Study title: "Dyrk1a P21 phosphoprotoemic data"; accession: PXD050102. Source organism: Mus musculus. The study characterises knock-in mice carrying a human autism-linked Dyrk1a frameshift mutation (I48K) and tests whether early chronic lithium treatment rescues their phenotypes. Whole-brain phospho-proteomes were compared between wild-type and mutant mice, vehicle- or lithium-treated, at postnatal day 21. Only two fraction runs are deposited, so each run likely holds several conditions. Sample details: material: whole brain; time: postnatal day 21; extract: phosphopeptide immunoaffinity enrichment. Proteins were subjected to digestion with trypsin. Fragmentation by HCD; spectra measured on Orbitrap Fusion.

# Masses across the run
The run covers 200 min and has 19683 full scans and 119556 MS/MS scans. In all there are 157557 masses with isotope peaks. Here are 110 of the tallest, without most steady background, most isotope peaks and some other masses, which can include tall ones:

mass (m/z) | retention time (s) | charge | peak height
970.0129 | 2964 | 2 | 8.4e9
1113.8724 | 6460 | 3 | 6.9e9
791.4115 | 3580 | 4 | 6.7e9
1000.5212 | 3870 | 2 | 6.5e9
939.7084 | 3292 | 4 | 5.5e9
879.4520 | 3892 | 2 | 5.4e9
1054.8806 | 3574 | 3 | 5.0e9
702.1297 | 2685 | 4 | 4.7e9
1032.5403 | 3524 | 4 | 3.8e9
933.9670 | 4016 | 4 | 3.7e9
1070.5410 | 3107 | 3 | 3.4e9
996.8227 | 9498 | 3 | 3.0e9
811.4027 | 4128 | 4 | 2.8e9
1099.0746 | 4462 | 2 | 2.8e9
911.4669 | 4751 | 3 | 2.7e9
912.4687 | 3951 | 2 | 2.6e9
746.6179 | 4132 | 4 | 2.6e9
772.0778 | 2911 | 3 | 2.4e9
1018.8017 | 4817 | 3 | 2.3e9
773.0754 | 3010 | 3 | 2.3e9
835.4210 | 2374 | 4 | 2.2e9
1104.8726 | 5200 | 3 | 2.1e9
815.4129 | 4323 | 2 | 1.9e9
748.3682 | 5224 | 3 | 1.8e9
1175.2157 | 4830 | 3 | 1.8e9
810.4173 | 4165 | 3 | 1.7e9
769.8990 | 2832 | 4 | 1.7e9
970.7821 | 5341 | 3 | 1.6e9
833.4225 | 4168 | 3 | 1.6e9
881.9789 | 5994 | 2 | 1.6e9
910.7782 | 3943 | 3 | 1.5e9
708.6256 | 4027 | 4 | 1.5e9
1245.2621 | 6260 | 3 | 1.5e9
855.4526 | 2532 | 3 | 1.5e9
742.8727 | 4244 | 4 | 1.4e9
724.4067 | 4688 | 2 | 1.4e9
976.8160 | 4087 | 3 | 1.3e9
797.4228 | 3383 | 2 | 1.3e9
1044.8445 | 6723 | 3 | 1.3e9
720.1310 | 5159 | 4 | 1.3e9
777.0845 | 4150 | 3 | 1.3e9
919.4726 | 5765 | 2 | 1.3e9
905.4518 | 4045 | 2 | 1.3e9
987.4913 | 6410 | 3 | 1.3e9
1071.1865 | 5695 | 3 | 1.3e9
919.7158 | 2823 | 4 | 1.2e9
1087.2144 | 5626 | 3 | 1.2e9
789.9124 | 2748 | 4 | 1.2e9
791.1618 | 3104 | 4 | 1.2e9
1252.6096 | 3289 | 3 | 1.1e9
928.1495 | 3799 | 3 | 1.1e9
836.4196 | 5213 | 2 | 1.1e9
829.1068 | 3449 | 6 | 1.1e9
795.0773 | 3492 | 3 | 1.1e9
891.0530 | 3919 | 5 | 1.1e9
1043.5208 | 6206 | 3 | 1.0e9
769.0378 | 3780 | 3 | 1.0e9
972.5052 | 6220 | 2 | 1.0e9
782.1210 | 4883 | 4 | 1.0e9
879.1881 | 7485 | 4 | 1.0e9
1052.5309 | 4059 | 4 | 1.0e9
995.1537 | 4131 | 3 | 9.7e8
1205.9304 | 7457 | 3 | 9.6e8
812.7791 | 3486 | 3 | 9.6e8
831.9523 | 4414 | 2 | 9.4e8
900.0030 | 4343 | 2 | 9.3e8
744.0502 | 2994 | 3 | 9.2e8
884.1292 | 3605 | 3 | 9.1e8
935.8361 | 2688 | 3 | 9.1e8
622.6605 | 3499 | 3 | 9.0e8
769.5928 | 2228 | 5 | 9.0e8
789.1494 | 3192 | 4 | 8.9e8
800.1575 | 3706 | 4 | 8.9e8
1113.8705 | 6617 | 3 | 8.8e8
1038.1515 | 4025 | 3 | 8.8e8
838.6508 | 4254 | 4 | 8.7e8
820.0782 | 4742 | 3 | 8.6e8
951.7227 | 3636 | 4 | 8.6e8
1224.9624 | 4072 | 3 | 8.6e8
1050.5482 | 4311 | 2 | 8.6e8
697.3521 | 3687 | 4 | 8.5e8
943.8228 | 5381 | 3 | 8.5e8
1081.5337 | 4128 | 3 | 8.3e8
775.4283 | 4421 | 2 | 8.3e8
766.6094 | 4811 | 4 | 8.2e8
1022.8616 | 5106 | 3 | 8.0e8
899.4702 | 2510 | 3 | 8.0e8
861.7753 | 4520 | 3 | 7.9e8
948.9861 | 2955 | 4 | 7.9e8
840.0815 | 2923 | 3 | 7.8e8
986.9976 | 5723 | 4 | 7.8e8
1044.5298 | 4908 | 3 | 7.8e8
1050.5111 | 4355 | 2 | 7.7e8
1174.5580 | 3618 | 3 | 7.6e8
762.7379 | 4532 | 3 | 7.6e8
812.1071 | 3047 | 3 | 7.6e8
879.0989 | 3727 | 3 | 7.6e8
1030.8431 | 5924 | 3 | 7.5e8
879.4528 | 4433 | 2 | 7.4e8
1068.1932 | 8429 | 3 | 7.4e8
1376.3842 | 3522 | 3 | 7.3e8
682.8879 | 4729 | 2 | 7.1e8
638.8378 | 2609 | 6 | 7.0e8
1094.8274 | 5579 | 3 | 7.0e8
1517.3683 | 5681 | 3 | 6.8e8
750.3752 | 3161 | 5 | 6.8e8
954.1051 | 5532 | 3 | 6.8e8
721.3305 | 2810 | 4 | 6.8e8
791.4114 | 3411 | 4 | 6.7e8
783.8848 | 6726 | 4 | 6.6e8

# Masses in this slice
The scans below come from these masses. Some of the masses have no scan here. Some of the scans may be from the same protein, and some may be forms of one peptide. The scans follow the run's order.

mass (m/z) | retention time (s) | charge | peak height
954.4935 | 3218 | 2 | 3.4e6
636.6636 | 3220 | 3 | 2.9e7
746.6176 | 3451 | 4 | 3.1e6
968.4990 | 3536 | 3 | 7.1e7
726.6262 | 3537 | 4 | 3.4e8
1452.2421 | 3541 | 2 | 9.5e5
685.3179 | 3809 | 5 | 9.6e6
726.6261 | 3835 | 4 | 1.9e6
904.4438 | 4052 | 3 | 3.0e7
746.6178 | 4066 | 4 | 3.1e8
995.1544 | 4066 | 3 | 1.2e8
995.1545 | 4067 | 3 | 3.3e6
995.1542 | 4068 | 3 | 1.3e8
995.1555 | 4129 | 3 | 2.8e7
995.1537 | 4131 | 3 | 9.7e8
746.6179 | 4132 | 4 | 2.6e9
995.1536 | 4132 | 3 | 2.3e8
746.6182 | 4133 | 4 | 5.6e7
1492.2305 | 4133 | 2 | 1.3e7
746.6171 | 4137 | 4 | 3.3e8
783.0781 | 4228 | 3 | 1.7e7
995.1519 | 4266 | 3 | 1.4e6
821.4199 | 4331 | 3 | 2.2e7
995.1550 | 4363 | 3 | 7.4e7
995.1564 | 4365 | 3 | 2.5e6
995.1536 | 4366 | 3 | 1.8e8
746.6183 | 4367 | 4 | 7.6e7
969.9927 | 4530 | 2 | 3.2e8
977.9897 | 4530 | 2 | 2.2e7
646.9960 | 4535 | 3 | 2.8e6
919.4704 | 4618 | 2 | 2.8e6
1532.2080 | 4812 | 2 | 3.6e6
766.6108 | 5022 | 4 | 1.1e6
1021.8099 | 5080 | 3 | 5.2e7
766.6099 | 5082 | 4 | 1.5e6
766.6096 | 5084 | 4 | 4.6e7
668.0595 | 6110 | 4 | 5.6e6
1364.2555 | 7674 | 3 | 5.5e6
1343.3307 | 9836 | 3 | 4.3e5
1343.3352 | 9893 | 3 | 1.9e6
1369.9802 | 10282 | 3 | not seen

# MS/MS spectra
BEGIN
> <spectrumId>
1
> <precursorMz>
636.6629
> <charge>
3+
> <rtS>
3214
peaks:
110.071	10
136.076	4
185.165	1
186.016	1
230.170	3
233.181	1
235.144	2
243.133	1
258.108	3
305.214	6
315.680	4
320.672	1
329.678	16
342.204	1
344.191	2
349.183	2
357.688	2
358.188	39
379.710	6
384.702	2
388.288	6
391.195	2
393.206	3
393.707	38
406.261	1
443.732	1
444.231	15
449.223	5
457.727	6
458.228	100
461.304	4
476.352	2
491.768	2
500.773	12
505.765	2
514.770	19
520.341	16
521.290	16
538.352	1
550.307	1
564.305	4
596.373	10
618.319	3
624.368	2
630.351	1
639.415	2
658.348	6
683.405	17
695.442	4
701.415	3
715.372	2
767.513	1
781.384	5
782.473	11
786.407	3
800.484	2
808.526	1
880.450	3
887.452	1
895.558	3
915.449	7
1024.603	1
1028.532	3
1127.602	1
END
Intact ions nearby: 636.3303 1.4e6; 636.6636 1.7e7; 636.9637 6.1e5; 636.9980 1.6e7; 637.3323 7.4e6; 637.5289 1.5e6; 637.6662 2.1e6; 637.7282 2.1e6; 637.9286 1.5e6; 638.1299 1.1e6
Fragment annotation:
458.228 b6++
358.188 b4++
393.707 b5++
514.770 b7++
683.405 y3-H3PO4
329.678 b3++
520.341 y2-H3PO4
521.290 b2
782.473 y4-H3PO4
110.071 imm. H
596.373 internal YK[TMTpro]
915.449 b6
305.214 cleaved tag
658.348 b3
781.384 y3
449.223 b6-H2O++
136.076 imm. Y
695.442 internal VYK[TMTpro]
564.305 b8++
258.108 internal GAE
895.558 y5-H3PO4
618.319 y2
880.450 y4
786.407 b5
1028.532 b7
715.372 b4
349.183 b4-H2O++
505.765 b7-H2O++
391.195 y3++
384.702 b5-H2O++
1127.602 b8
630.351 a3
243.133 internal EI
186.016 y1
342.204 y3-H3PO4++
320.672 b3-H2O++
406.261 b1
1024.603 y6-H3PO4
887.452 a6
808.526 internal IVYK[TMTpro]
Likeliest peptide: [TMTpro]-TDHGAEIVYK[TMTpro]S[Phospho]
Match probability: 99%
Other possibilities: none

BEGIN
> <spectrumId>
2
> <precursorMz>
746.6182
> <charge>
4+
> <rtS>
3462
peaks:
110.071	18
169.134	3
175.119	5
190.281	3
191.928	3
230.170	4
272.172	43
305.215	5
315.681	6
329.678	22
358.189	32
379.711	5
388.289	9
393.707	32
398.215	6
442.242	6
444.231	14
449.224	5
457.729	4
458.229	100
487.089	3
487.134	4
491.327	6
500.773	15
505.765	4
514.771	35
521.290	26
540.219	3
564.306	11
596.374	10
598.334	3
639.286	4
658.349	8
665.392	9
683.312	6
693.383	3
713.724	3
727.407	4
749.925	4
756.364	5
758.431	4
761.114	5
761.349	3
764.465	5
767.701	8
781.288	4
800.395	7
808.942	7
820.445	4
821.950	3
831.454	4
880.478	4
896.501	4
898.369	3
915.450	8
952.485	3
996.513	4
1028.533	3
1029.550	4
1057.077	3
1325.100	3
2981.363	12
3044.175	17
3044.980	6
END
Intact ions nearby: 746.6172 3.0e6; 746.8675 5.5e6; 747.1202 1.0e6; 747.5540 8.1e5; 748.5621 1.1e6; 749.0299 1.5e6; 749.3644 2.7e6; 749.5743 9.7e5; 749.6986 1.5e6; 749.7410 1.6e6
Relative to scan 1, the neutral mass is about 1075.48 Da heavier. Recurring here: that scan's b3++, b4++, b5++, b6, b6++, b7, b7++ and b8++.
Fragment annotation:
458.229 b6++
272.172 y2
514.771 b7++
358.189 b4++
393.707 b5++
521.290 b2
329.678 b3++
110.071 imm. H
564.306 b8++
596.374 internal YK[TMTpro]
915.450 b6
658.349 b3
800.395 y8-H3PO4
442.242 y4-H3PO4
305.215 cleaved tag
175.119 y1
449.224 b6-H2O++
996.513 y10-H3PO4
781.288 y7-H2O
896.501 b11-H3PO4++
505.765 b7-H2O++
1028.533 b7
540.219 y4
898.369 y8
Likeliest peptide: [TMTpro]-TDHGAEIVYK[TMTpro]S[Phospho]PVVSGDTS[Phospho]PR
Match probability: 90%
Other possibilities: none

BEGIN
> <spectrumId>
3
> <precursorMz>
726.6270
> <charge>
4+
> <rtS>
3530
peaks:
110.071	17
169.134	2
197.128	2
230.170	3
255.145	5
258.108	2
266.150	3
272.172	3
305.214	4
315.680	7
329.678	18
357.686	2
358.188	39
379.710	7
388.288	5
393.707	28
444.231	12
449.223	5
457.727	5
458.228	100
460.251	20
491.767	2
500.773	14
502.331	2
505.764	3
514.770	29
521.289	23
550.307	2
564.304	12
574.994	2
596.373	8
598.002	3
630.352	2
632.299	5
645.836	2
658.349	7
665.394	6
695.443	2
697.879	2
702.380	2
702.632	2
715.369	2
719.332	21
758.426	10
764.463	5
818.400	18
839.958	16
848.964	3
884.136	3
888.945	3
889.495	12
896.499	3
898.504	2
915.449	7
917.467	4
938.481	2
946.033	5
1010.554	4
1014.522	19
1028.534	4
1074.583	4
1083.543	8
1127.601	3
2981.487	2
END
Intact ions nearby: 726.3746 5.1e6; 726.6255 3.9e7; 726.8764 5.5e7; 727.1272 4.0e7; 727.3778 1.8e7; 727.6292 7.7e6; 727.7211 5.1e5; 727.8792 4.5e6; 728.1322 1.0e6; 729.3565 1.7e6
Relative to scan 2, this peptide measures about 79.96 Da lighter. The peaks in common include scan 2's b4++, b5++, b6, b6++, b7, b7++, b8++ and y2. Shifted by that mass: that scan's y4 to 460.251, y8 to 818.400.
Fragment annotation:
458.228 b6++
358.188 b4++
514.770 b7++
393.707 b5++
521.289 b2
719.332 y7
460.251 y4
1014.522 y10
818.400 y8
329.678 b3++
110.071 imm. H
839.958 y13-H3PO4++
889.495 y14-H3PO4++
564.304 b8++
758.426 y12-H3PO4++
1083.543 y11-H3PO4
596.373 internal YK[TMTpro]
658.349 b3
915.449 b6
255.145 y2-NH3
449.223 b6-H2O++
632.299 y6
946.033 y15-H3PO4++
305.214 cleaved tag
1010.554 y16-H3PO4++
917.467 y9
1074.583 y18-H3PO4++
1028.534 b7
888.945 y13++
1127.601 b8
896.499 b11-H3PO4++
505.764 b7-H2O++
272.172 y2
197.128 internal PV
574.994 b10+++
630.352 a3
258.108 internal GAE
715.369 b4
695.443 internal VYK[TMTpro]
169.134 internal PV-CO
645.836 b9++
938.481 y14++
Likeliest peptide: [TMTpro]-TDHGAEIVYK[TMTpro]S[Phospho]PVVSGDTSPR
Match probability: 99%
Other possibilities: none

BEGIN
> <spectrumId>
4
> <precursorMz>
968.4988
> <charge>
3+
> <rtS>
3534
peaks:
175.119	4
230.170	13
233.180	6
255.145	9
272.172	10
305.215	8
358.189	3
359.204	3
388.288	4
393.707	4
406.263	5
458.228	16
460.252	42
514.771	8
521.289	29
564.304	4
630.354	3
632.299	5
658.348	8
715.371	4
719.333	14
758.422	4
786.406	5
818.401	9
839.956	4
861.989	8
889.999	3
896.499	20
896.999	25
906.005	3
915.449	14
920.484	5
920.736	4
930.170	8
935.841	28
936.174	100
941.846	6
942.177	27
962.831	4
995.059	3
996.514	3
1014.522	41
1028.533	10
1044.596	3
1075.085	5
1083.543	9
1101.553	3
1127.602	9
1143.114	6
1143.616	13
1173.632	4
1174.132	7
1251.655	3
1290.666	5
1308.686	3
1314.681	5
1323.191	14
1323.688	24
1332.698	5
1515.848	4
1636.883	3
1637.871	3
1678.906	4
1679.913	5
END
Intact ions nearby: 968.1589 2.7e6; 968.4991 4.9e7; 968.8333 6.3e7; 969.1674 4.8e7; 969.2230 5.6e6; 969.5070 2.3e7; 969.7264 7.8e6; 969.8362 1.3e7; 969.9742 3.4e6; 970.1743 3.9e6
Same neutral mass as scan 3, in a different charge state and at about the same time. Shared peaks include scan 3's b8, b8++, y2, y4, y6, y7, y8 and y10.
Fragment annotation:
460.252 y4
1014.522 y10
521.289 b2
935.841 p-H3PO4+++
896.999 b11-H3PO4++ M+1
896.499 b11-H3PO4++
458.228 b6++
719.333 y7
915.449 b6
1143.616 y19-H3PO4++ M+1
272.172 y2
1028.533 b7
1127.602 b8
1083.543 y11-H3PO4
255.145 y2-NH3
818.401 y8
861.989 b10++
658.348 b3
514.771 b7++
305.215 cleaved tag
1174.132 b17-H3PO4++ M+1
1143.114 y19-H3PO4++
786.406 b5
1290.666 b9
406.263 b1
1679.913 y13-H3PO4 M+1
632.299 y6
758.422 y12-H3PO4++
715.371 b4
839.956 y13-H3PO4++
175.119 y1
1173.632 b17-H3PO4++
1678.906 y13-H3PO4
962.831 p-NH3+++
393.707 b5++
564.304 b8++
1515.848 y12-H3PO4
359.204 y3
996.514 y10-H2O
358.189 b4++
630.354 a3
Likeliest peptide: [TMTpro]-TDHGAEIVYK[TMTpro]S[Phospho]PVVSGDTSPR
Match probability: 99%
Other possibilities: none

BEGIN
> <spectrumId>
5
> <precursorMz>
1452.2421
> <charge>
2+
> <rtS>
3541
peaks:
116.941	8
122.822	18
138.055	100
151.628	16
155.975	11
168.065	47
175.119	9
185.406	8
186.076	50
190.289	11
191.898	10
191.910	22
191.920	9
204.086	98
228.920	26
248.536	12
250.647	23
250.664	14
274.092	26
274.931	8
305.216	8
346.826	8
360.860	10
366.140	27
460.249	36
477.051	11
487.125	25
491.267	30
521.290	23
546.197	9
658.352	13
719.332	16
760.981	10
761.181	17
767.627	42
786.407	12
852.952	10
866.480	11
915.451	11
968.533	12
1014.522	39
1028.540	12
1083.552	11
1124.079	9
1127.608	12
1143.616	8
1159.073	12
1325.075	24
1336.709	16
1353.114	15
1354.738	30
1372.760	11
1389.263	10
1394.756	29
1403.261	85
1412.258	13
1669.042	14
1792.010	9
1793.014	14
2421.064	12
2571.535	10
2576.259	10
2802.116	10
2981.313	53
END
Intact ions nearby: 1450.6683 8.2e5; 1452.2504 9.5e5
The same neutral mass as scan 4, in a different charge state and at about the same time. The peaks in common include scan 4's b5, b6, b7, b8, y1, y4, y7 and y10.
Fragment annotation:
1403.261 p-H3PO4++
1014.522 y10
460.249 y4
521.290 b2
719.332 y7
658.352 b3
786.407 b5
1127.608 b8
1028.540 b7
915.451 b6
1083.552 y11-H3PO4
175.119 y1
305.216 cleaved tag
Likeliest peptide: [TMTpro]-TDHGAEIVYK[TMTpro]S[Phospho]PVVSGDTSPR
Match probability: 99%
Other possibilities: none

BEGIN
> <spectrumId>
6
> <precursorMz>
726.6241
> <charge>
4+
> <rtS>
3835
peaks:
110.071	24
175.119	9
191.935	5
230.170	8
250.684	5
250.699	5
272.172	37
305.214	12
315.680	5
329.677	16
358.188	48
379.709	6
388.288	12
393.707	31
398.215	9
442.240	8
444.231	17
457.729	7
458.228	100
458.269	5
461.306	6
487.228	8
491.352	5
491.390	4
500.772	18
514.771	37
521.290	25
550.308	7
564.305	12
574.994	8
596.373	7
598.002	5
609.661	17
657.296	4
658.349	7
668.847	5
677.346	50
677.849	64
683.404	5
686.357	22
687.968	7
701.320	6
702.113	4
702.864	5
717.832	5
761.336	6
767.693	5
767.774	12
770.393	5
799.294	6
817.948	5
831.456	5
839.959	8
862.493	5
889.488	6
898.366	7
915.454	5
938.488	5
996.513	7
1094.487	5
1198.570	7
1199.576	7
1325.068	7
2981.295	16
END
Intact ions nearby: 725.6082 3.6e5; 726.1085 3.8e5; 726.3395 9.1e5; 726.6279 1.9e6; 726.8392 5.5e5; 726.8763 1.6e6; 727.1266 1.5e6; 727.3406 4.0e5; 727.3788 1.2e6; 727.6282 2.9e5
Same neutral mass as scan 5, in a different charge state, but 5 min later. A modification may sit on another residue here, which would move the fragments between the two sites. Shared peaks include scan 5's b2, b3, b6 and y1.
Fragment annotation:
458.228 b6++
358.188 b4++
514.771 b7++
272.172 y2
393.707 b5++
521.290 b2
110.071 imm. H
329.677 b3++
564.305 b8++
305.214 cleaved tag
175.119 y1
574.994 b10+++
839.959 y13-H3PO4++
442.240 y4-H3PO4
596.373 internal YK[TMTpro]
898.366 y8
658.349 b3
996.513 y10-H3PO4
701.320 y7-H3PO4
889.488 y14-H3PO4++
799.294 y7
915.454 b6
683.404 internal YK[TMTpro]S
1094.487 y10
938.488 y14++
Likeliest peptide: [TMTpro]-TDHGAEIVYK[TMTpro]SPVVSGDTS[Phospho]PR
Match probability: 90%
Other possibilities: [TMTpro]-TDHGAEIVYK[TMTpro]SPVVSGDT[Phospho]SPR (5%)

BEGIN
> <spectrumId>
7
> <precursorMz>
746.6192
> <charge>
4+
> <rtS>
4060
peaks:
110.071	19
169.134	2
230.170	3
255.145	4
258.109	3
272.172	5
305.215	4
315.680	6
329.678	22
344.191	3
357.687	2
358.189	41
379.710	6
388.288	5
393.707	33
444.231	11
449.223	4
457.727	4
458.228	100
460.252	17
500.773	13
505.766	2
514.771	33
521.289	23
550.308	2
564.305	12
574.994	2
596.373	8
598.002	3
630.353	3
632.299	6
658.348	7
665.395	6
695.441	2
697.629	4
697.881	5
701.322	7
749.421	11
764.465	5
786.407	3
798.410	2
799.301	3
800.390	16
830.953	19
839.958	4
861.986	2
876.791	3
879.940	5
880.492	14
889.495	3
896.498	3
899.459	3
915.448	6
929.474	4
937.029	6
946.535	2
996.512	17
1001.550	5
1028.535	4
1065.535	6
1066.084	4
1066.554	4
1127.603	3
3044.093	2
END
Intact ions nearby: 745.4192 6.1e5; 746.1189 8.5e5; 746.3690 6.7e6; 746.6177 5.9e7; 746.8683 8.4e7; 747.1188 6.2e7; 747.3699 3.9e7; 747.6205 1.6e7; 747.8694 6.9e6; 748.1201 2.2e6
Same precursor as scan 2, but 10 min later. A modification may sit on another residue here, which would move the fragments between the two sites. The peaks in common include that scan's b4++, b5++, b6, b6++, b7, b7++, b8++ and y2.
Fragment annotation:
458.228 b6++
358.189 b4++
393.707 b5++
514.771 b7++
521.289 b2
329.678 b3++
110.071 imm. H
460.252 y4
996.512 y10-H3PO4
800.390 y8-H3PO4
564.305 b8++
596.373 internal YK[TMTpro]
701.322 y7-H3PO4
658.348 b3
915.448 b6
632.299 y6
272.172 y2
879.940 y13-H3PO4++
305.215 cleaved tag
449.223 b6-H2O++
1028.535 b7
929.474 y14-H3PO4++
255.145 y2-NH3
1127.603 b8
899.459 y9-H3PO4
799.301 y7
896.498 b11-H3PO4++
258.109 internal GAE
630.353 a3
786.407 b5
505.766 b7-H2O++
798.410 y12-H3PO4++
574.994 b10+++
695.441 internal VYK[TMTpro]
861.986 b10++
Likeliest peptide: [TMTpro]-TDHGAEIVYK[TMTpro]S[Phospho]PVVS[Phospho]GDTSPR
Match probability: 99%
Other possibilities: none

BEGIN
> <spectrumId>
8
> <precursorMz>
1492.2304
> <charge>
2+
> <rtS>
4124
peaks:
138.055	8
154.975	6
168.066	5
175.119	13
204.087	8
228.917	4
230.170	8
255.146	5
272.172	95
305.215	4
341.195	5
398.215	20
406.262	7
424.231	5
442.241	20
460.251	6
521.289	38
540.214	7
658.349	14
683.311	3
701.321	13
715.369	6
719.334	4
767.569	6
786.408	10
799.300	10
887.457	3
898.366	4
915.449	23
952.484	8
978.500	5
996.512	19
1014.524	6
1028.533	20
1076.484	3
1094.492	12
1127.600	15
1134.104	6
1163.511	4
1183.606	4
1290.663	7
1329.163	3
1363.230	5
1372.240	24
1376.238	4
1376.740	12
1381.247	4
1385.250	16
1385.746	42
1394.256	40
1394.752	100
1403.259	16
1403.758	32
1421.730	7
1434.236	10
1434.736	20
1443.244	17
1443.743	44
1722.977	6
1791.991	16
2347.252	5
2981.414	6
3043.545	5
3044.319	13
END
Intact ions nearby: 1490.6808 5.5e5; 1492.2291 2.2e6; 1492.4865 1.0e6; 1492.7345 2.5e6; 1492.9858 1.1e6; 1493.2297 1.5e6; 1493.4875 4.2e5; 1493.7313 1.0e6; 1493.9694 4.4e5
The same neutral mass as scan 7, in a different charge state. A modification may sit on another residue here, which would move the fragments between the two sites. Recurring here: that scan's b2, b3, b5, b6, b7, b8, y2 and y7.
Fragment annotation:
272.172 y2
1443.743 p-H3PO4++ M+1
521.289 b2
915.449 b6
442.241 y4-H3PO4
1028.533 b7
996.512 y10-H3PO4
1443.244 p-H3PO4++
1791.991 b11-H3PO4
1127.600 b8
658.349 b3
175.119 y1
701.321 y7-H3PO4
1094.492 y10
799.300 y7
786.408 b5
540.214 y4
1290.663 b9
406.262 b1
1722.977 b10
715.369 b4
341.195 y3-H3PO4
255.146 y2-NH3
1163.511 y11-H3PO4
898.366 y8
305.215 cleaved tag
1076.484 y10-H2O
887.457 a6
Likeliest peptide: [TMTpro]-TDHGAEIVYK[TMTpro]S[Phospho]PVVSGDTS[Phospho]PR
Match probability: 98%
Other possibilities: none

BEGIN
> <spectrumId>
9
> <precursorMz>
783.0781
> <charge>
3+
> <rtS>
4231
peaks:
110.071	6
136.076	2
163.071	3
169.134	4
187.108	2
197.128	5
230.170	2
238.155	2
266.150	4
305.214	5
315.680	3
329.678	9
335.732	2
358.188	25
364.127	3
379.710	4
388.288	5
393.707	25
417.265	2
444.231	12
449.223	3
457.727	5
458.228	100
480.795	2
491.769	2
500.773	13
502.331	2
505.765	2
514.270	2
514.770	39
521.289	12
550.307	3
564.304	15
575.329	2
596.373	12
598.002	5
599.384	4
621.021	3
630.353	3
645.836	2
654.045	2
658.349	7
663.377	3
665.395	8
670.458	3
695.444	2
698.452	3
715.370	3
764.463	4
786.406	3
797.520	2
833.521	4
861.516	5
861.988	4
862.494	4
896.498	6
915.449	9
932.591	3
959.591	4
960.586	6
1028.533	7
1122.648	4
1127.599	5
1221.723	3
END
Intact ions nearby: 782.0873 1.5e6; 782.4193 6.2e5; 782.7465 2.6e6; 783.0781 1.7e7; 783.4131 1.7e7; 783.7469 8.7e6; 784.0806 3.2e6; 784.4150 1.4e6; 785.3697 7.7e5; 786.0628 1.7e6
Relative to scan 1, this peptide measures about 439.25 Da heavier. Recurring here: that scan's b5, b5++, b6, b6++, b7, b7++, b8 and b8++.
Fragment annotation:
458.228 b6++
514.770 b7++
393.707 b5++
358.188 b4++
564.304 b8++
596.373 internal YK[TMTpro]
521.289 b2
329.678 b3++
915.449 b6
658.349 b3
1028.533 b7
896.498 b11-H3PO4++
110.071 imm. H
305.214 cleaved tag
197.128 internal PV
1127.599 b8
959.591 y7-H3PO4
1122.648 y8-H3PO4
862.494 b10++ M+1
861.988 b10++
169.134 internal PV-CO
449.223 b6-H2O++
1221.723 y9-H3PO4
630.353 a3
364.127 internal S[Phospho]PV
715.370 b4
786.406 b5
163.071 y2
505.765 b7-H2O++
645.836 b9++
136.076 imm. Y
187.108 internal VS
695.444 internal VYK[TMTpro]
Likeliest peptide: [TMTpro]-TDHGAEIVYK[TMTpro]S[Phospho]PVVSG
Match probability: 99%
Other possibilities: none

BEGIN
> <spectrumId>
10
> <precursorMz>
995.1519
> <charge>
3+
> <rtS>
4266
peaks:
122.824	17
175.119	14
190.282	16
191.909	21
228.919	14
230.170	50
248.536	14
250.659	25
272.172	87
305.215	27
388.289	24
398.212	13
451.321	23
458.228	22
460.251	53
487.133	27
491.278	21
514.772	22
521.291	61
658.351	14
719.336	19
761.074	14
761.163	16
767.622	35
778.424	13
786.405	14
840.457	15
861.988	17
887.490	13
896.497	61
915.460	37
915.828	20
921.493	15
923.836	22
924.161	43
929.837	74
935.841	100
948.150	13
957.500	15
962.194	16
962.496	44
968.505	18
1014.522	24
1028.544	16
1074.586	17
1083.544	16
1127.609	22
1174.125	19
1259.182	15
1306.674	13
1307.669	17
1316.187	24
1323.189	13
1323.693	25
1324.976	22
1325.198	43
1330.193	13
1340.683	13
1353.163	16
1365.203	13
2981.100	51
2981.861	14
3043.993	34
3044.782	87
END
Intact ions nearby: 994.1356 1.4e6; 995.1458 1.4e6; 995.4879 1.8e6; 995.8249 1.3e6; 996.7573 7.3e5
The same neutral mass as scan 2, in a different charge state, but 13 min later. A modification may sit on another residue here, which would move the fragments between the two sites. The peaks in common include scan 2's b2, b3, b6, b6++, b7, b7++, y1 and y2.
Fragment annotation:
272.172 y2
521.291 b2
460.251 y4
962.496 p-H3PO4+++
915.460 b6
305.215 cleaved tag
1014.522 y10
1127.609 b8
458.228 b6++
514.772 b7++
719.336 y7
1307.669 b19-H3PO4++
1028.544 b7
1083.544 b13++
786.405 b5
175.119 y1
658.351 b3
Likeliest peptide: [TMTpro]-TDHGAEIVY[Phospho]K[TMTpro]S[Phospho]PVVSGDTSPR
Match probability: 80%
Other possibilities: [TMTpro]-TDHGAEIVYK[TMTpro]S[Phospho]PVVS[Phospho]GDTSPR (15%)

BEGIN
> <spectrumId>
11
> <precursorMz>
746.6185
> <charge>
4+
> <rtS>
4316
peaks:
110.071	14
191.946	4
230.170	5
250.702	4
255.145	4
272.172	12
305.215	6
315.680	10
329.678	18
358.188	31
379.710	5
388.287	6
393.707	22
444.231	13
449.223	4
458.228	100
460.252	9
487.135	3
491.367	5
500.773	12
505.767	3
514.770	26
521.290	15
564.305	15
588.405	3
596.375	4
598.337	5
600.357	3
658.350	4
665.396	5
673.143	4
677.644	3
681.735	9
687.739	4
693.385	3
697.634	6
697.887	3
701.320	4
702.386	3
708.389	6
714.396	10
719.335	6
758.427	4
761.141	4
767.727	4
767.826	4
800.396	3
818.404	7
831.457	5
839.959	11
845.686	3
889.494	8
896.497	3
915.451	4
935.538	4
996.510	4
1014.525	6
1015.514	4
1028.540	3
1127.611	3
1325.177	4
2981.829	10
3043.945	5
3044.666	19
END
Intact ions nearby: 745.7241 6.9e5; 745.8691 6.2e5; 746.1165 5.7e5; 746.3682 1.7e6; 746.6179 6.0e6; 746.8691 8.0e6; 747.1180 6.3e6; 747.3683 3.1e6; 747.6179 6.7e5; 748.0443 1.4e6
Same precursor as scan 2, but 14 min later. A modification may sit on another residue here, which would move the fragments between the two sites. Shared peaks include that scan's b4++, b5++, b6, b6++, b7, b7++, b8++ and y2.
Fragment annotation:
458.228 b6++
358.188 b4++
514.770 b7++
393.707 b5++
329.678 b3++
521.290 b2
564.305 b8++
110.071 imm. H
272.172 y2
460.252 y4
818.404 y8
305.215 cleaved tag
719.335 y7
1014.525 y10
658.350 b3
915.451 b6
996.510 y10-H2O
758.427 y12-H3PO4++
255.145 y2-NH3
701.320 y7-H2O
449.223 b6-H2O++
505.767 b7-H2O++
1127.611 b8
800.396 y8-H2O
1028.540 b7
Likeliest peptide: [TMTpro]-TDHGAEIVY[Phospho]K[TMTpro]S[Phospho]PVVSGDTSPR
Match probability: 99%
Other possibilities: none

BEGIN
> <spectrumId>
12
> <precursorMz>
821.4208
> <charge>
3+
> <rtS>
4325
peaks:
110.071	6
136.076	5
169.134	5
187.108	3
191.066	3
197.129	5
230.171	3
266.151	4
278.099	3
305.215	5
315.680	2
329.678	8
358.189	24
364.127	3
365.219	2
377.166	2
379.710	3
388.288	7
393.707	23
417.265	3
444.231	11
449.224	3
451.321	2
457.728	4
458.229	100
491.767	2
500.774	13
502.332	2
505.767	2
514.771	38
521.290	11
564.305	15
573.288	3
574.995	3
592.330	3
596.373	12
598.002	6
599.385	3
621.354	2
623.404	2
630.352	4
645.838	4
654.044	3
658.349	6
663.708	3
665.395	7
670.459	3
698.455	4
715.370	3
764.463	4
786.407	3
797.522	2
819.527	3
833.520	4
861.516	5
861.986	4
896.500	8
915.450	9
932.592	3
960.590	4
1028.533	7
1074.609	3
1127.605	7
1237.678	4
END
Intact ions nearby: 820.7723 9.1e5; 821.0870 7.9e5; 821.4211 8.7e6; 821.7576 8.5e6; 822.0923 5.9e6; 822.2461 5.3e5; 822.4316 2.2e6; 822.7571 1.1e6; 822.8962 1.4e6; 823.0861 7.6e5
Relative to scan 9, the neutral mass is about 115.03 Da heavier. The peaks in common include scan 9's b6, b6++, b7, b7++, b8, b8++, b9++ and b10++. Shifted by that mass: scan 9's y2 to 278.099 (y3 here).
Fragment annotation:
458.229 b6++
514.771 b7++
358.189 b4++
393.707 b5++
564.305 b8++
596.373 internal YK[TMTpro]
521.290 b2
915.450 b6
896.500 b11-H3PO4++
329.678 b3++
1028.533 b7
1127.605 b8
658.349 b3
110.071 imm. H
305.215 cleaved tag
197.129 internal PV
169.134 internal PV-CO
136.076 imm. Y
861.986 b10++
1237.678 y9-H3PO4
645.838 b9++
630.352 a3
1074.609 y8-H3PO4
449.224 b6-H2O++
278.099 y3
364.127 internal S[Phospho]PV
786.407 b5
573.288 y6
187.108 internal VS
191.066 y2
715.370 b4
377.166 y4
505.767 b7-H2O++
Likeliest peptide: [TMTpro]-TDHGAEIVYK[TMTpro]S[Phospho]PVVSGD
Match probability: 99%
Other possibilities: none

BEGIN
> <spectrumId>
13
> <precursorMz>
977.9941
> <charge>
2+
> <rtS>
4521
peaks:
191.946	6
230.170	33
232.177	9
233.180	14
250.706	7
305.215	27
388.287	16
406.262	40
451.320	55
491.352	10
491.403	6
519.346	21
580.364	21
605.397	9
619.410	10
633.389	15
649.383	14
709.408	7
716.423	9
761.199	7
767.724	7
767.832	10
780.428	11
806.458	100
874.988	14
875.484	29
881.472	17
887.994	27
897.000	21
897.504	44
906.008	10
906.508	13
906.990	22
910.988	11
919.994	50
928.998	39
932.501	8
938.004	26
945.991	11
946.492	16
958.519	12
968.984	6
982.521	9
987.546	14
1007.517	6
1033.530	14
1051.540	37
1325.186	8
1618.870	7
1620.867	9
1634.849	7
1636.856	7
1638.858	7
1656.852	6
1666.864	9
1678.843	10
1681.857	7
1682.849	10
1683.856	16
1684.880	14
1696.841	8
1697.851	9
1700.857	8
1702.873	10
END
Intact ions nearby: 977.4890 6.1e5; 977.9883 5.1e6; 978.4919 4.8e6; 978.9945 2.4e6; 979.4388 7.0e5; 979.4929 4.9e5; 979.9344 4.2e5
Fragment annotation:
806.458 y4
451.320 y1
406.262 b1
928.998 p-H3PO4++
1051.540 b7-H3PO4
875.484 y5-H3PO4
305.215 cleaved tag
519.346 b2
580.364 y2
881.472 b5
946.492 p-CH4SO++ M+1
633.389 b3
945.991 p-CH4SO++
780.428 b4
491.352 a2
605.397 a3
982.521 b6
716.423 b4-CH4SO
709.408 y3
968.984 p-H2O++
Likeliest peptide: [TMTpro]-TLNM[Oxidation]TTS[Phospho]PEEK[TMTpro]
Match probability: 99%
Other possibilities: none

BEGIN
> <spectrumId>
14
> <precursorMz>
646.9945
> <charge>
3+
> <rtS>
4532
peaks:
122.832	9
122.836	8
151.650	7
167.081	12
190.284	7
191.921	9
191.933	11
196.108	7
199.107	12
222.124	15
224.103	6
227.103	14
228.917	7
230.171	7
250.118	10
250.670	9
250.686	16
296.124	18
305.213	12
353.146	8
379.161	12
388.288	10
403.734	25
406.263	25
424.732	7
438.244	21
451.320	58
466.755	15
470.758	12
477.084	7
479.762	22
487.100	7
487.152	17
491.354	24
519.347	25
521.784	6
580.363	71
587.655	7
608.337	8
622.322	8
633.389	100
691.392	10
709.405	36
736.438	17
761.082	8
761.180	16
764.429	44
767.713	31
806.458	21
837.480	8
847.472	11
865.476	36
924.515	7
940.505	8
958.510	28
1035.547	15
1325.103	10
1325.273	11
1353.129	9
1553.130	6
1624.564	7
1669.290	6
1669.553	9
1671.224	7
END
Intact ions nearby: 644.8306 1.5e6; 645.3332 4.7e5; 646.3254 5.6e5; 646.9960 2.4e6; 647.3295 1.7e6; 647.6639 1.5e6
Relative to scan 13, this peptide measures about 16.01 Da lighter. The peaks in common include that scan's b1, b2, b3, y1, y2, y3 and y4. Shifted by that mass: that scan's b4 to 764.429, b5 to 865.476.
Fragment annotation:
633.389 b3
580.363 y2
451.320 y1
764.429 b4
709.405 y3
865.476 b5
403.734 y4++
519.347 b2
406.263 b1
491.354 a2
806.458 y4
438.244 y5-H3PO4++
736.438 a4
1035.547 b7-H3PO4
227.103 internal PE
199.107 internal PE-CO
305.213 cleaved tag
847.472 b5-H2O
691.392 y3-H2O
837.480 a5
Likeliest peptide: [TMTpro]-TLNMTTS[Phospho]PEEK[TMTpro]
Match probability: 98%
Other possibilities: none

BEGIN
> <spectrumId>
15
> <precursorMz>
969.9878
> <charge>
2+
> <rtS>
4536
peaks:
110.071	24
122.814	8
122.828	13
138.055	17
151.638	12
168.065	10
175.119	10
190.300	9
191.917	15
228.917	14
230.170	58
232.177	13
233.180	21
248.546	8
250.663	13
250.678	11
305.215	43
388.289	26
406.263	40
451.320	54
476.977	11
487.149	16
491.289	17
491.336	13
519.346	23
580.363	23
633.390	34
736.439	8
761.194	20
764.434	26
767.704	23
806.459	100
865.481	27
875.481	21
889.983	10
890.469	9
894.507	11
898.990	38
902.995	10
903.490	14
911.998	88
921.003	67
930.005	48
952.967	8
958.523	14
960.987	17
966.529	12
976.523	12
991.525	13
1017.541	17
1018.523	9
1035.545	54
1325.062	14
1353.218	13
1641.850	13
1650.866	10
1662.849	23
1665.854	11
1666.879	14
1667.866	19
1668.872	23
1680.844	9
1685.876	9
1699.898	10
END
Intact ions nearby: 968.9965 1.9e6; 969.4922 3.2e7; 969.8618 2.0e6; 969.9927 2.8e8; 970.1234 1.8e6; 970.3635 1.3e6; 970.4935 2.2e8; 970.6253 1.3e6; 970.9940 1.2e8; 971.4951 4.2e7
Same neutral mass as scan 14, in a different charge state and at about the same time. Recurring here: scan 14's b1, b2, b3, b4, b5, y1, y2 and y4.
Fragment annotation:
806.459 y4
921.003 p-H3PO4++
451.320 y1
1035.545 b7-H3PO4
305.215 cleaved tag
406.263 b1
633.390 b3
865.481 b5
764.434 b4
580.363 y2
519.346 b2
875.481 y5-H3PO4
960.987 p-H2O++
966.529 b6
976.523 y6-H3PO4
736.439 a4
Likeliest peptide: [TMTpro]-TLNMTTS[Phospho]PEEK[TMTpro]
Match probability: 99%
Other possibilities: none

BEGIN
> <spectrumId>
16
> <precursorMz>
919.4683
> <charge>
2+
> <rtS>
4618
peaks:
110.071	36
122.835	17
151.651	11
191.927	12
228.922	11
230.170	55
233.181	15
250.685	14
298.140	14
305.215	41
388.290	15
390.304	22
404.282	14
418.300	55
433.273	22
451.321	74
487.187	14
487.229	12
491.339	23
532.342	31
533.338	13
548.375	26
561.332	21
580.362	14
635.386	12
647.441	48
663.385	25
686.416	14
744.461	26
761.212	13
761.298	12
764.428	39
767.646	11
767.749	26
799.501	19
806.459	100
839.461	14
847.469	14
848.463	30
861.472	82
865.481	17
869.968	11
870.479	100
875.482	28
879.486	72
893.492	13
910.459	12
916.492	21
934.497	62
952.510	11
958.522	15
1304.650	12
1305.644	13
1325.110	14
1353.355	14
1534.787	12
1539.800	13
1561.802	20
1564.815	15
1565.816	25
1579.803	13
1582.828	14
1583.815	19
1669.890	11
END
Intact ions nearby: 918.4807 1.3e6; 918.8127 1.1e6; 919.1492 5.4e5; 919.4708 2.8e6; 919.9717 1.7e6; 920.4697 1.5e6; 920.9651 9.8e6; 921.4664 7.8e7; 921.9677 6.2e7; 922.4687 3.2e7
Against scan 15, this peptide measures about 101.04 Da lighter. Shared peaks include scan 15's y1, y2 and y4. Moved by the same mass: scan 15's b2 to 418.300 (b1 here), b3 to 532.342 (b2 here), b4 to 663.385 (b3 here), b5 to 764.428 (b4 here), b6 to 865.481 (b5 here).
Fragment annotation:
806.459 y4
870.479 p-H3PO4++
451.321 y1
934.497 b6-H3PO4
418.300 b1
305.215 cleaved tag
764.428 b4
532.342 b2
848.463 b5-NH3
875.482 y5-H3PO4
663.385 b3
390.304 a1
865.481 b5
847.469 b5-H2O
580.362 y2
487.229 y5++
635.386 a3
910.459 p-H2O++
Likeliest peptide: [TMTpro]-LNMTTS[Phospho]PEEK[TMTpro]
Match probability: 95%
Other possibilities: none

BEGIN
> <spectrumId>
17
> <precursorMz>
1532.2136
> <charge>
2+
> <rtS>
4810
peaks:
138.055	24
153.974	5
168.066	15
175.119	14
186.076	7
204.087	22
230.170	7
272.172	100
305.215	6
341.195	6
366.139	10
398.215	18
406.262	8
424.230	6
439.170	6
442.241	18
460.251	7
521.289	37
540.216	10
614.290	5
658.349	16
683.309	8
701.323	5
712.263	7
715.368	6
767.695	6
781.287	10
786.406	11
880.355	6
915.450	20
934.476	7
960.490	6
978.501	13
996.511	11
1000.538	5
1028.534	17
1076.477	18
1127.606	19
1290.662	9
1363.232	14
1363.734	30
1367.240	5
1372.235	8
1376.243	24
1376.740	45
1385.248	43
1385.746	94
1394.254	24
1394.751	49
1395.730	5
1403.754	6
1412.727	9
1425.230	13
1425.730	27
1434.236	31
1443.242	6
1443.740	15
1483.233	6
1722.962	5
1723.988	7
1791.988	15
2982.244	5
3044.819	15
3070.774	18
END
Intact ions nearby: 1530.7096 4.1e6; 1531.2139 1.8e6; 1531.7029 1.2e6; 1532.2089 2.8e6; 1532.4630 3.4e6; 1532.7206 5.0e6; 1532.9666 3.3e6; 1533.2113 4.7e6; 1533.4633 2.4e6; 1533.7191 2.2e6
Against scan 7, the neutral mass is about 79.96 Da heavier. Shared peaks include that scan's b2, b3, b5, b6, b7, b8 and y2. Shifted by that mass: that scan's y4 to 540.216, y6 to 712.263.
Fragment annotation:
272.172 y2
521.289 b2
915.450 b6
1127.606 b8
1076.477 y10-H3PO4
442.241 y4-H3PO4
1028.534 b7
658.349 b3
1791.988 b11-H3PO4
175.119 y1
786.406 b5
540.216 y4
781.287 y7-H3PO4
1290.662 b9
406.262 b1
712.263 y6
715.368 b4
341.195 y3-H3PO4
1483.233 p-H3PO4++
305.215 cleaved tag
439.170 y3
880.355 y8-H3PO4
1722.962 b10
1000.538 a7
614.290 y6-H3PO4
Likeliest peptide: [TMTpro]-TDHGAEIVYK[TMTpro]S[Phospho]PVVS[Phospho]GDTS[Phospho]PR
Match probability: 99%
Other possibilities: none

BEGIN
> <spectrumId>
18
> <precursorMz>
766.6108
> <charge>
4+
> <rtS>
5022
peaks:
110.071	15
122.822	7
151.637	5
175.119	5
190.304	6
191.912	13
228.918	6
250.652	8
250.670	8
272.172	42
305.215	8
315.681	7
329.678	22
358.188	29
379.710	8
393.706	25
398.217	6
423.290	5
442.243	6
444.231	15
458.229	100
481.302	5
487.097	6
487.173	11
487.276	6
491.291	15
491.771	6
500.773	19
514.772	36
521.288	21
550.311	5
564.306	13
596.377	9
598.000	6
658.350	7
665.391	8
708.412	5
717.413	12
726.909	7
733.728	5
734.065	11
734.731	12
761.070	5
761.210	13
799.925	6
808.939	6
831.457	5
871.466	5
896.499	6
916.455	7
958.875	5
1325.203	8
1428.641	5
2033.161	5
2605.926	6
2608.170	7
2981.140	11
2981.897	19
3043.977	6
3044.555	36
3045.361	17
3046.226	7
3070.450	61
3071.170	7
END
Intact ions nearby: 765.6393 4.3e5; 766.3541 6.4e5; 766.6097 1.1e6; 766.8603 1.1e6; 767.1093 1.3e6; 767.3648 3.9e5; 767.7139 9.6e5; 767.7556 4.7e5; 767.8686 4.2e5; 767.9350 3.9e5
Same neutral mass as scan 17, in a different charge state, but 4 min later. Shared peaks include scan 17's b2, b3, y1 and y2.
Fragment annotation:
458.229 b6++
272.172 y2
514.772 b7++
358.188 b4++
393.706 b5++
329.678 b3++
521.288 b2
110.071 imm. H
564.306 b8++
305.215 cleaved tag
658.350 b3
442.243 y4-H3PO4
896.499 b11-H3PO4++
175.119 y1
Likeliest peptide: [TMTpro]-TDHGAEIVYK[TMTpro]S[Phospho]PVVS[Phospho]GDTS[Phospho]PR
Match probability: 80%
Other possibilities: [TMTpro]-TDHGAEIVYK[TMTpro]S[Phospho]PVVS[Phospho]GDT[Phospho]SPR (5%)

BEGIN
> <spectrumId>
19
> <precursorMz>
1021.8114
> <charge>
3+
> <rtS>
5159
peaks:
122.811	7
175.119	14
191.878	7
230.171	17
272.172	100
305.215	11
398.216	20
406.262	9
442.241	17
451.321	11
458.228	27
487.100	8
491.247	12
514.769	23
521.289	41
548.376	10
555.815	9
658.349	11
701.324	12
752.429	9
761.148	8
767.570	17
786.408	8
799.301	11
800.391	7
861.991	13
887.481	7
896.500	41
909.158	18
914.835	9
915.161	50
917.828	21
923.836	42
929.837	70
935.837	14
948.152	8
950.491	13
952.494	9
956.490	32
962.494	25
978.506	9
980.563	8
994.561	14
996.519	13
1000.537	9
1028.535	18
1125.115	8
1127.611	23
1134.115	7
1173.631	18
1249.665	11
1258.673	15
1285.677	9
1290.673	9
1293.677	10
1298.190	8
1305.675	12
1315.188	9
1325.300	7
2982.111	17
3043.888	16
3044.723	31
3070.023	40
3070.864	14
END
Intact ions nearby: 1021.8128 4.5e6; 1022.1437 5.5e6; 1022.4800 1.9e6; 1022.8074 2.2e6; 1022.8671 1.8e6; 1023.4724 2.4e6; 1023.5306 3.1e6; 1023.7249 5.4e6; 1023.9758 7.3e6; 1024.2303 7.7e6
The same neutral mass as scan 17, in a different charge state, but 6 min later. A modification may sit on another residue here, which would move the fragments between the two sites. Shared peaks include that scan's b1, b2, b3, b5, b7, b8, y1 and y2.
Fragment annotation:
272.172 y2
521.289 b2
458.228 b6++
1127.611 b8
514.769 b7++
1028.535 b7
442.241 y4-H3PO4
175.119 y1
996.519 y10-H3PO4
701.324 y7-H3PO4
658.349 b3
799.301 y7
305.215 cleaved tag
406.262 b1
1000.537 a7
786.408 b5
800.391 y8-H3PO4
Likeliest peptide: [TMTpro]-TDHGAEIVY[Phospho]K[TMTpro]S[Phospho]PVVSGDTS[Phospho]PR
Match probability: 85%
Other possibilities: [TMTpro]-TDHGAEIVYK[TMTpro]S[Phospho]PVVS[Phospho]GDTS[Phospho]PR (10%)

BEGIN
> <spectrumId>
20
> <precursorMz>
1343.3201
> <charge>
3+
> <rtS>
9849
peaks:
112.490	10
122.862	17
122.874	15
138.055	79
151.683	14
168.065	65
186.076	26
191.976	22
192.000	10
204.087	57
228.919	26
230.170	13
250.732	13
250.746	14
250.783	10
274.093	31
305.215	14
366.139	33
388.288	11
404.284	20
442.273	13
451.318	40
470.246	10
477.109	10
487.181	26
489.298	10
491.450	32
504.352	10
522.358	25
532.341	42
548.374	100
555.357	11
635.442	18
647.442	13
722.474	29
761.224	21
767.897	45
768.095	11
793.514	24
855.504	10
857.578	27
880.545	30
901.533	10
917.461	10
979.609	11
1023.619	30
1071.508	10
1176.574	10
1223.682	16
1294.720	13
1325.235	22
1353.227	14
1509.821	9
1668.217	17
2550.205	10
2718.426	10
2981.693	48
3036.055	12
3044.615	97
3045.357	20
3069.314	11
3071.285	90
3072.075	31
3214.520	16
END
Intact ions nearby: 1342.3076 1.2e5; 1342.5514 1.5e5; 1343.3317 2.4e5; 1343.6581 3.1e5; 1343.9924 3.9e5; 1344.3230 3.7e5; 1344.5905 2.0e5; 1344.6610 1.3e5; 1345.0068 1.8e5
Fragment annotation:
451.318 y1
880.545 y6
722.474 y4
522.358 y2
793.514 y5
635.442 y3
1223.682 y9
305.215 cleaved tag
1294.720 y10
442.273 b1
979.609 y7
555.357 b2
855.504 b5
Likeliest peptide: [TMTpro]-HLSNVS[Phospho]STGSIDM[Oxidation]VDS[Phospho]PQLATLADEVSASLAK[TMTpro]
Match probability: 20%
Other possibilities: [TMTpro]-HLSNVSS[Phospho]TGSIDM[Oxidation]VDS[Phospho]PQLATLADEVSASLAK[TMTpro] (20%); [TMTpro]-HLSNVSSTGS[Phospho]IDM[Oxidation]VDS[Phospho]PQLATLADEVSASLAK[TMTpro] (10%); [TMTpro]-HLSNVSST[Phospho]GSIDM[Oxidation]VDS[Phospho]PQLATLADEVSASLAK[TMTpro] (5%)

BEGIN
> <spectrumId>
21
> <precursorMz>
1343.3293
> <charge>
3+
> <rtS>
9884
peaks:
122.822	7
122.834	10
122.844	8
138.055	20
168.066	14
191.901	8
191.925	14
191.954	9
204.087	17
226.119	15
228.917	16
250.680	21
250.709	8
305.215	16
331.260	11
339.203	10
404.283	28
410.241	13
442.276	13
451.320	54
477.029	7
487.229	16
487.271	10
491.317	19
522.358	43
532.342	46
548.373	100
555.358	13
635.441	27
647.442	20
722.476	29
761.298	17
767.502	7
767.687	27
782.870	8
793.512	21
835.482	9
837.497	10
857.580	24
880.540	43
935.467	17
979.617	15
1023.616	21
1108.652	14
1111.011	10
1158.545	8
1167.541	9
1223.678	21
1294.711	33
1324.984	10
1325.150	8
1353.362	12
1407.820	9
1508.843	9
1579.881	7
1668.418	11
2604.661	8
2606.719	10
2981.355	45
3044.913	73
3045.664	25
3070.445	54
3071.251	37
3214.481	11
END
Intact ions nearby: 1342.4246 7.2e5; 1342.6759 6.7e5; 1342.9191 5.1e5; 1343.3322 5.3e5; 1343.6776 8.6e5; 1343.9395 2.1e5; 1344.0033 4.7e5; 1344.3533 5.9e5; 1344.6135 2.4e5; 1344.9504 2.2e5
Fragment annotation:
451.320 y1
522.358 y2
880.540 y6
1294.711 y10
722.476 y4
635.441 y3
793.512 y5
1223.678 y9
935.467 b5
305.215 cleaved tag
979.617 y7
1108.652 y8
410.241 internal PQLA
555.358 b2
442.276 b1
837.497 b5-H3PO4
339.203 internal PQL
1508.843 y12
1407.820 y11
782.870 b12-H3PO4++
1158.545 y30+++
1579.881 y13
Likeliest peptide: [TMTpro]-HLS[Phospho]NVSSTGS[Phospho]IDM[Oxidation]VDSPQLATLADEVSASLAK[TMTpro]
Match probability: 35%
Other possibilities: [TMTpro]-HLS[Phospho]NVSS[Phospho]TGSIDM[Oxidation]VDSPQLATLADEVSASLAK[TMTpro] (25%); [TMTpro]-HLS[Phospho]NVS[Phospho]STGSIDM[Oxidation]VDSPQLATLADEVSASLAK[TMTpro] (15%); [TMTpro]-HLS[Phospho]NVSST[Phospho]GSIDM[Oxidation]VDSPQLATLADEVSASLAK[TMTpro] (10%)

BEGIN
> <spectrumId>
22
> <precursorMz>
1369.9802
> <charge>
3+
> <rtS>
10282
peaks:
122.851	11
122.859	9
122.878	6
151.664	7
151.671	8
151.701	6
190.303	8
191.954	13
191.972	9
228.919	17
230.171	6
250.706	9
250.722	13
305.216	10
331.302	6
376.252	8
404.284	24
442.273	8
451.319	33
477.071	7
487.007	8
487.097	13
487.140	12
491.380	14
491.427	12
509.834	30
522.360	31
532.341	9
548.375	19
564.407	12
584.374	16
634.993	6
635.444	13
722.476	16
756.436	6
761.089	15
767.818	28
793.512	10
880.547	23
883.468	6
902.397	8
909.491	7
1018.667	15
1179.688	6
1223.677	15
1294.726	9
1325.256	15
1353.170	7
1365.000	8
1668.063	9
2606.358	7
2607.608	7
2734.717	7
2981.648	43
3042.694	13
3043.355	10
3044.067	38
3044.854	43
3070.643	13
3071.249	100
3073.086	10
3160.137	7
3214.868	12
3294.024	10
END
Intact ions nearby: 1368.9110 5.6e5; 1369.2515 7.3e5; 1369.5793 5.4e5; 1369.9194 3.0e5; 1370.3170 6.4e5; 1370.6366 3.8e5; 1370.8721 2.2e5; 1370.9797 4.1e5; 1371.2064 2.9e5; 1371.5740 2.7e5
Fragment annotation:
451.319 y1
522.360 y2
880.547 y6
722.476 y4
1223.677 y9
635.444 y3
793.512 y5
305.216 cleaved tag
1294.726 y10
442.273 b1
756.436 b4
Likeliest peptide: [TMTpro]-HLSNVS[Phospho]S[Phospho]TGSIDM[Oxidation]VDS[Phospho]PQLATLADEVSASLAK[TMTpro]
Match probability: 15%
Other possibilities: [TMTpro]-HLSNVS[Phospho]STGS[Phospho]IDM[Oxidation]VDS[Phospho]PQLATLADEVSASLAK[TMTpro] (15%); [TMTpro]-HLSNVSS[Phospho]TGS[Phospho]IDM[Oxidation]VDS[Phospho]PQLATLADEVSASLAK[TMTpro] (10%); [TMTpro]-HLSNVS[Phospho]ST[Phospho]GSIDM[Oxidation]VDS[Phospho]PQLATLADEVSASLAK[TMTpro] (5%)

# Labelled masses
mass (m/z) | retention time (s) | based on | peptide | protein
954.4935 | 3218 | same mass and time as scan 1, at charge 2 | [TMTpro]-TDHGAEIVYK[TMTpro]S[Phospho] | Mapt
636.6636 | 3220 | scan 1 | [TMTpro]-TDHGAEIVYK[TMTpro]S[Phospho] | Mapt
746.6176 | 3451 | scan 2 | [TMTpro]-TDHGAEIVYK[TMTpro]S[Phospho]PVVSGDTS[Phospho]PR | Mapt
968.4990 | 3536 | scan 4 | [TMTpro]-TDHGAEIVYK[TMTpro]S[Phospho]PVVSGDTSPR | Mapt
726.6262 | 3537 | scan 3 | [TMTpro]-TDHGAEIVYK[TMTpro]S[Phospho]PVVSGDTSPR | Mapt
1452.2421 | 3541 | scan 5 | [TMTpro]-TDHGAEIVYK[TMTpro]S[Phospho]PVVSGDTSPR | Mapt
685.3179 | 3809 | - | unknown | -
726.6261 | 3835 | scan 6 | [TMTpro]-TDHGAEIVYK[TMTpro]SPVVSGDTS[Phospho]PR (site uncertain) | Mapt
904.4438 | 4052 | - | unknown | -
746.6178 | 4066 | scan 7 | [TMTpro]-TDHGAEIVYK[TMTpro]S[Phospho]PVVS[Phospho]GDTSPR | Mapt
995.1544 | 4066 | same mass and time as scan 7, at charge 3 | [TMTpro]-TDHGAEIVYK[TMTpro]S[Phospho]PVVS[Phospho]GDTSPR | Mapt
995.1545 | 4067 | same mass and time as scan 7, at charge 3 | [TMTpro]-TDHGAEIVYK[TMTpro]S[Phospho]PVVS[Phospho]GDTSPR | Mapt
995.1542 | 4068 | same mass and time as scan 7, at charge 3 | [TMTpro]-TDHGAEIVYK[TMTpro]S[Phospho]PVVS[Phospho]GDTSPR | Mapt
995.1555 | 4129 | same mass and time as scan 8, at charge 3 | [TMTpro]-TDHGAEIVYK[TMTpro]S[Phospho]PVVSGDTS[Phospho]PR | Mapt
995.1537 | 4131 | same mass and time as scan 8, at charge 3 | [TMTpro]-TDHGAEIVYK[TMTpro]S[Phospho]PVVSGDTS[Phospho]PR | Mapt
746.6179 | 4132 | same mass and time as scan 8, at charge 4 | [TMTpro]-TDHGAEIVYK[TMTpro]S[Phospho]PVVSGDTS[Phospho]PR | Mapt
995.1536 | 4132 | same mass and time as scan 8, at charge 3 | [TMTpro]-TDHGAEIVYK[TMTpro]S[Phospho]PVVSGDTS[Phospho]PR | Mapt
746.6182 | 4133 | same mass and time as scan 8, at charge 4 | [TMTpro]-TDHGAEIVYK[TMTpro]S[Phospho]PVVSGDTS[Phospho]PR | Mapt
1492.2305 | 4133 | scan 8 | [TMTpro]-TDHGAEIVYK[TMTpro]S[Phospho]PVVSGDTS[Phospho]PR | Mapt
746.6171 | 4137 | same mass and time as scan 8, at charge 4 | [TMTpro]-TDHGAEIVYK[TMTpro]S[Phospho]PVVSGDTS[Phospho]PR | Mapt
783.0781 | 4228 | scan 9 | [TMTpro]-TDHGAEIVYK[TMTpro]S[Phospho]PVVSG | Mapt
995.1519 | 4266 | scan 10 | [TMTpro]-TDHGAEIVY[Phospho]K[TMTpro]S[Phospho]PVVSGDTSPR (site uncertain) | Mapt
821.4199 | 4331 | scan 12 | [TMTpro]-TDHGAEIVYK[TMTpro]S[Phospho]PVVSGD | Mapt
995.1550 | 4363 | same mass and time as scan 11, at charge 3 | [TMTpro]-TDHGAEIVY[Phospho]K[TMTpro]S[Phospho]PVVSGDTSPR | Mapt
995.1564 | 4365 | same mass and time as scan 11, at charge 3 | [TMTpro]-TDHGAEIVY[Phospho]K[TMTpro]S[Phospho]PVVSGDTSPR | Mapt
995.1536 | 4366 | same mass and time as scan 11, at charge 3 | [TMTpro]-TDHGAEIVY[Phospho]K[TMTpro]S[Phospho]PVVSGDTSPR | Mapt
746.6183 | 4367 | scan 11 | [TMTpro]-TDHGAEIVY[Phospho]K[TMTpro]S[Phospho]PVVSGDTSPR | Mapt
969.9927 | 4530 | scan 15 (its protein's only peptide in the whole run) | [TMTpro]-TLNMTTS[Phospho]PEEK[TMTpro] | Gmps (rests on one peptide)
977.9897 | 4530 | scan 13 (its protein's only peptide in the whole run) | [TMTpro]-TLNM[Oxidation]TTS[Phospho]PEEK[TMTpro] | Gmps (rests on one peptide)
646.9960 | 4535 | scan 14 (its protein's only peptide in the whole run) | [TMTpro]-TLNMTTS[Phospho]PEEK[TMTpro] | Gmps (rests on one peptide)
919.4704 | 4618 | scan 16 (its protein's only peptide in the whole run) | [TMTpro]-LNMTTS[Phospho]PEEK[TMTpro] | Gmps (rests on one peptide)
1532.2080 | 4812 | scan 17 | [TMTpro]-TDHGAEIVYK[TMTpro]S[Phospho]PVVS[Phospho]GDTS[Phospho]PR | Mapt
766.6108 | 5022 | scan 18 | [TMTpro]-TDHGAEIVYK[TMTpro]S[Phospho]PVVS[Phospho]GDTS[Phospho]PR (site uncertain) | Mapt
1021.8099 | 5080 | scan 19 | [TMTpro]-TDHGAEIVY[Phospho]K[TMTpro]S[Phospho]PVVSGDTS[Phospho]PR (site uncertain) | Mapt
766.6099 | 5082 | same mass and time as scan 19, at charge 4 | [TMTpro]-TDHGAEIVY[Phospho]K[TMTpro]S[Phospho]PVVSGDTS[Phospho]PR (site uncertain) | Mapt
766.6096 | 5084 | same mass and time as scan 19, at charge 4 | [TMTpro]-TDHGAEIVY[Phospho]K[TMTpro]S[Phospho]PVVSGDTS[Phospho]PR (site uncertain) | Mapt
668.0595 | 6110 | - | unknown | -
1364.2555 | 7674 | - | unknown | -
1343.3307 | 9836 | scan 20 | [TMTpro]-HLSNVS[Phospho]STGSIDM[Oxidation]VDS[Phospho]PQLATLADEVSASLAK[TMTpro] (only a guess) | Mapt, if the peptide is right
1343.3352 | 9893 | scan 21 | [TMTpro]-HLS[Phospho]NVSSTGS[Phospho]IDM[Oxidation]VDSPQLATLADEVSASLAK[TMTpro] (site uncertain) | Mapt
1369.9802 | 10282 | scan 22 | [TMTpro]-HLSNVS[Phospho]S[Phospho]TGSIDM[Oxidation]VDS[Phospho]PQLATLADEVSASLAK[TMTpro] (only a guess) | Mapt, if the peptide is right

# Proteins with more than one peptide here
- Scans 1, 2, 3, 4, 5, 6, 7, 8, 9, 10, 11, 12, 17, 18, 19 and 21: 5 peptides of Microtubule-associated protein tau (Mapt, P10637). These scans cover residues 678-730 of its 733 residues. Scans 20 and 22 may belong here too.
- Scans 13, 14, 15 and 16: 2 peptides of GMP synthase [glutamine-hydrolyzing] (Gmps, Q3THK7). These scans cover residues 326-336 of its 693 residues.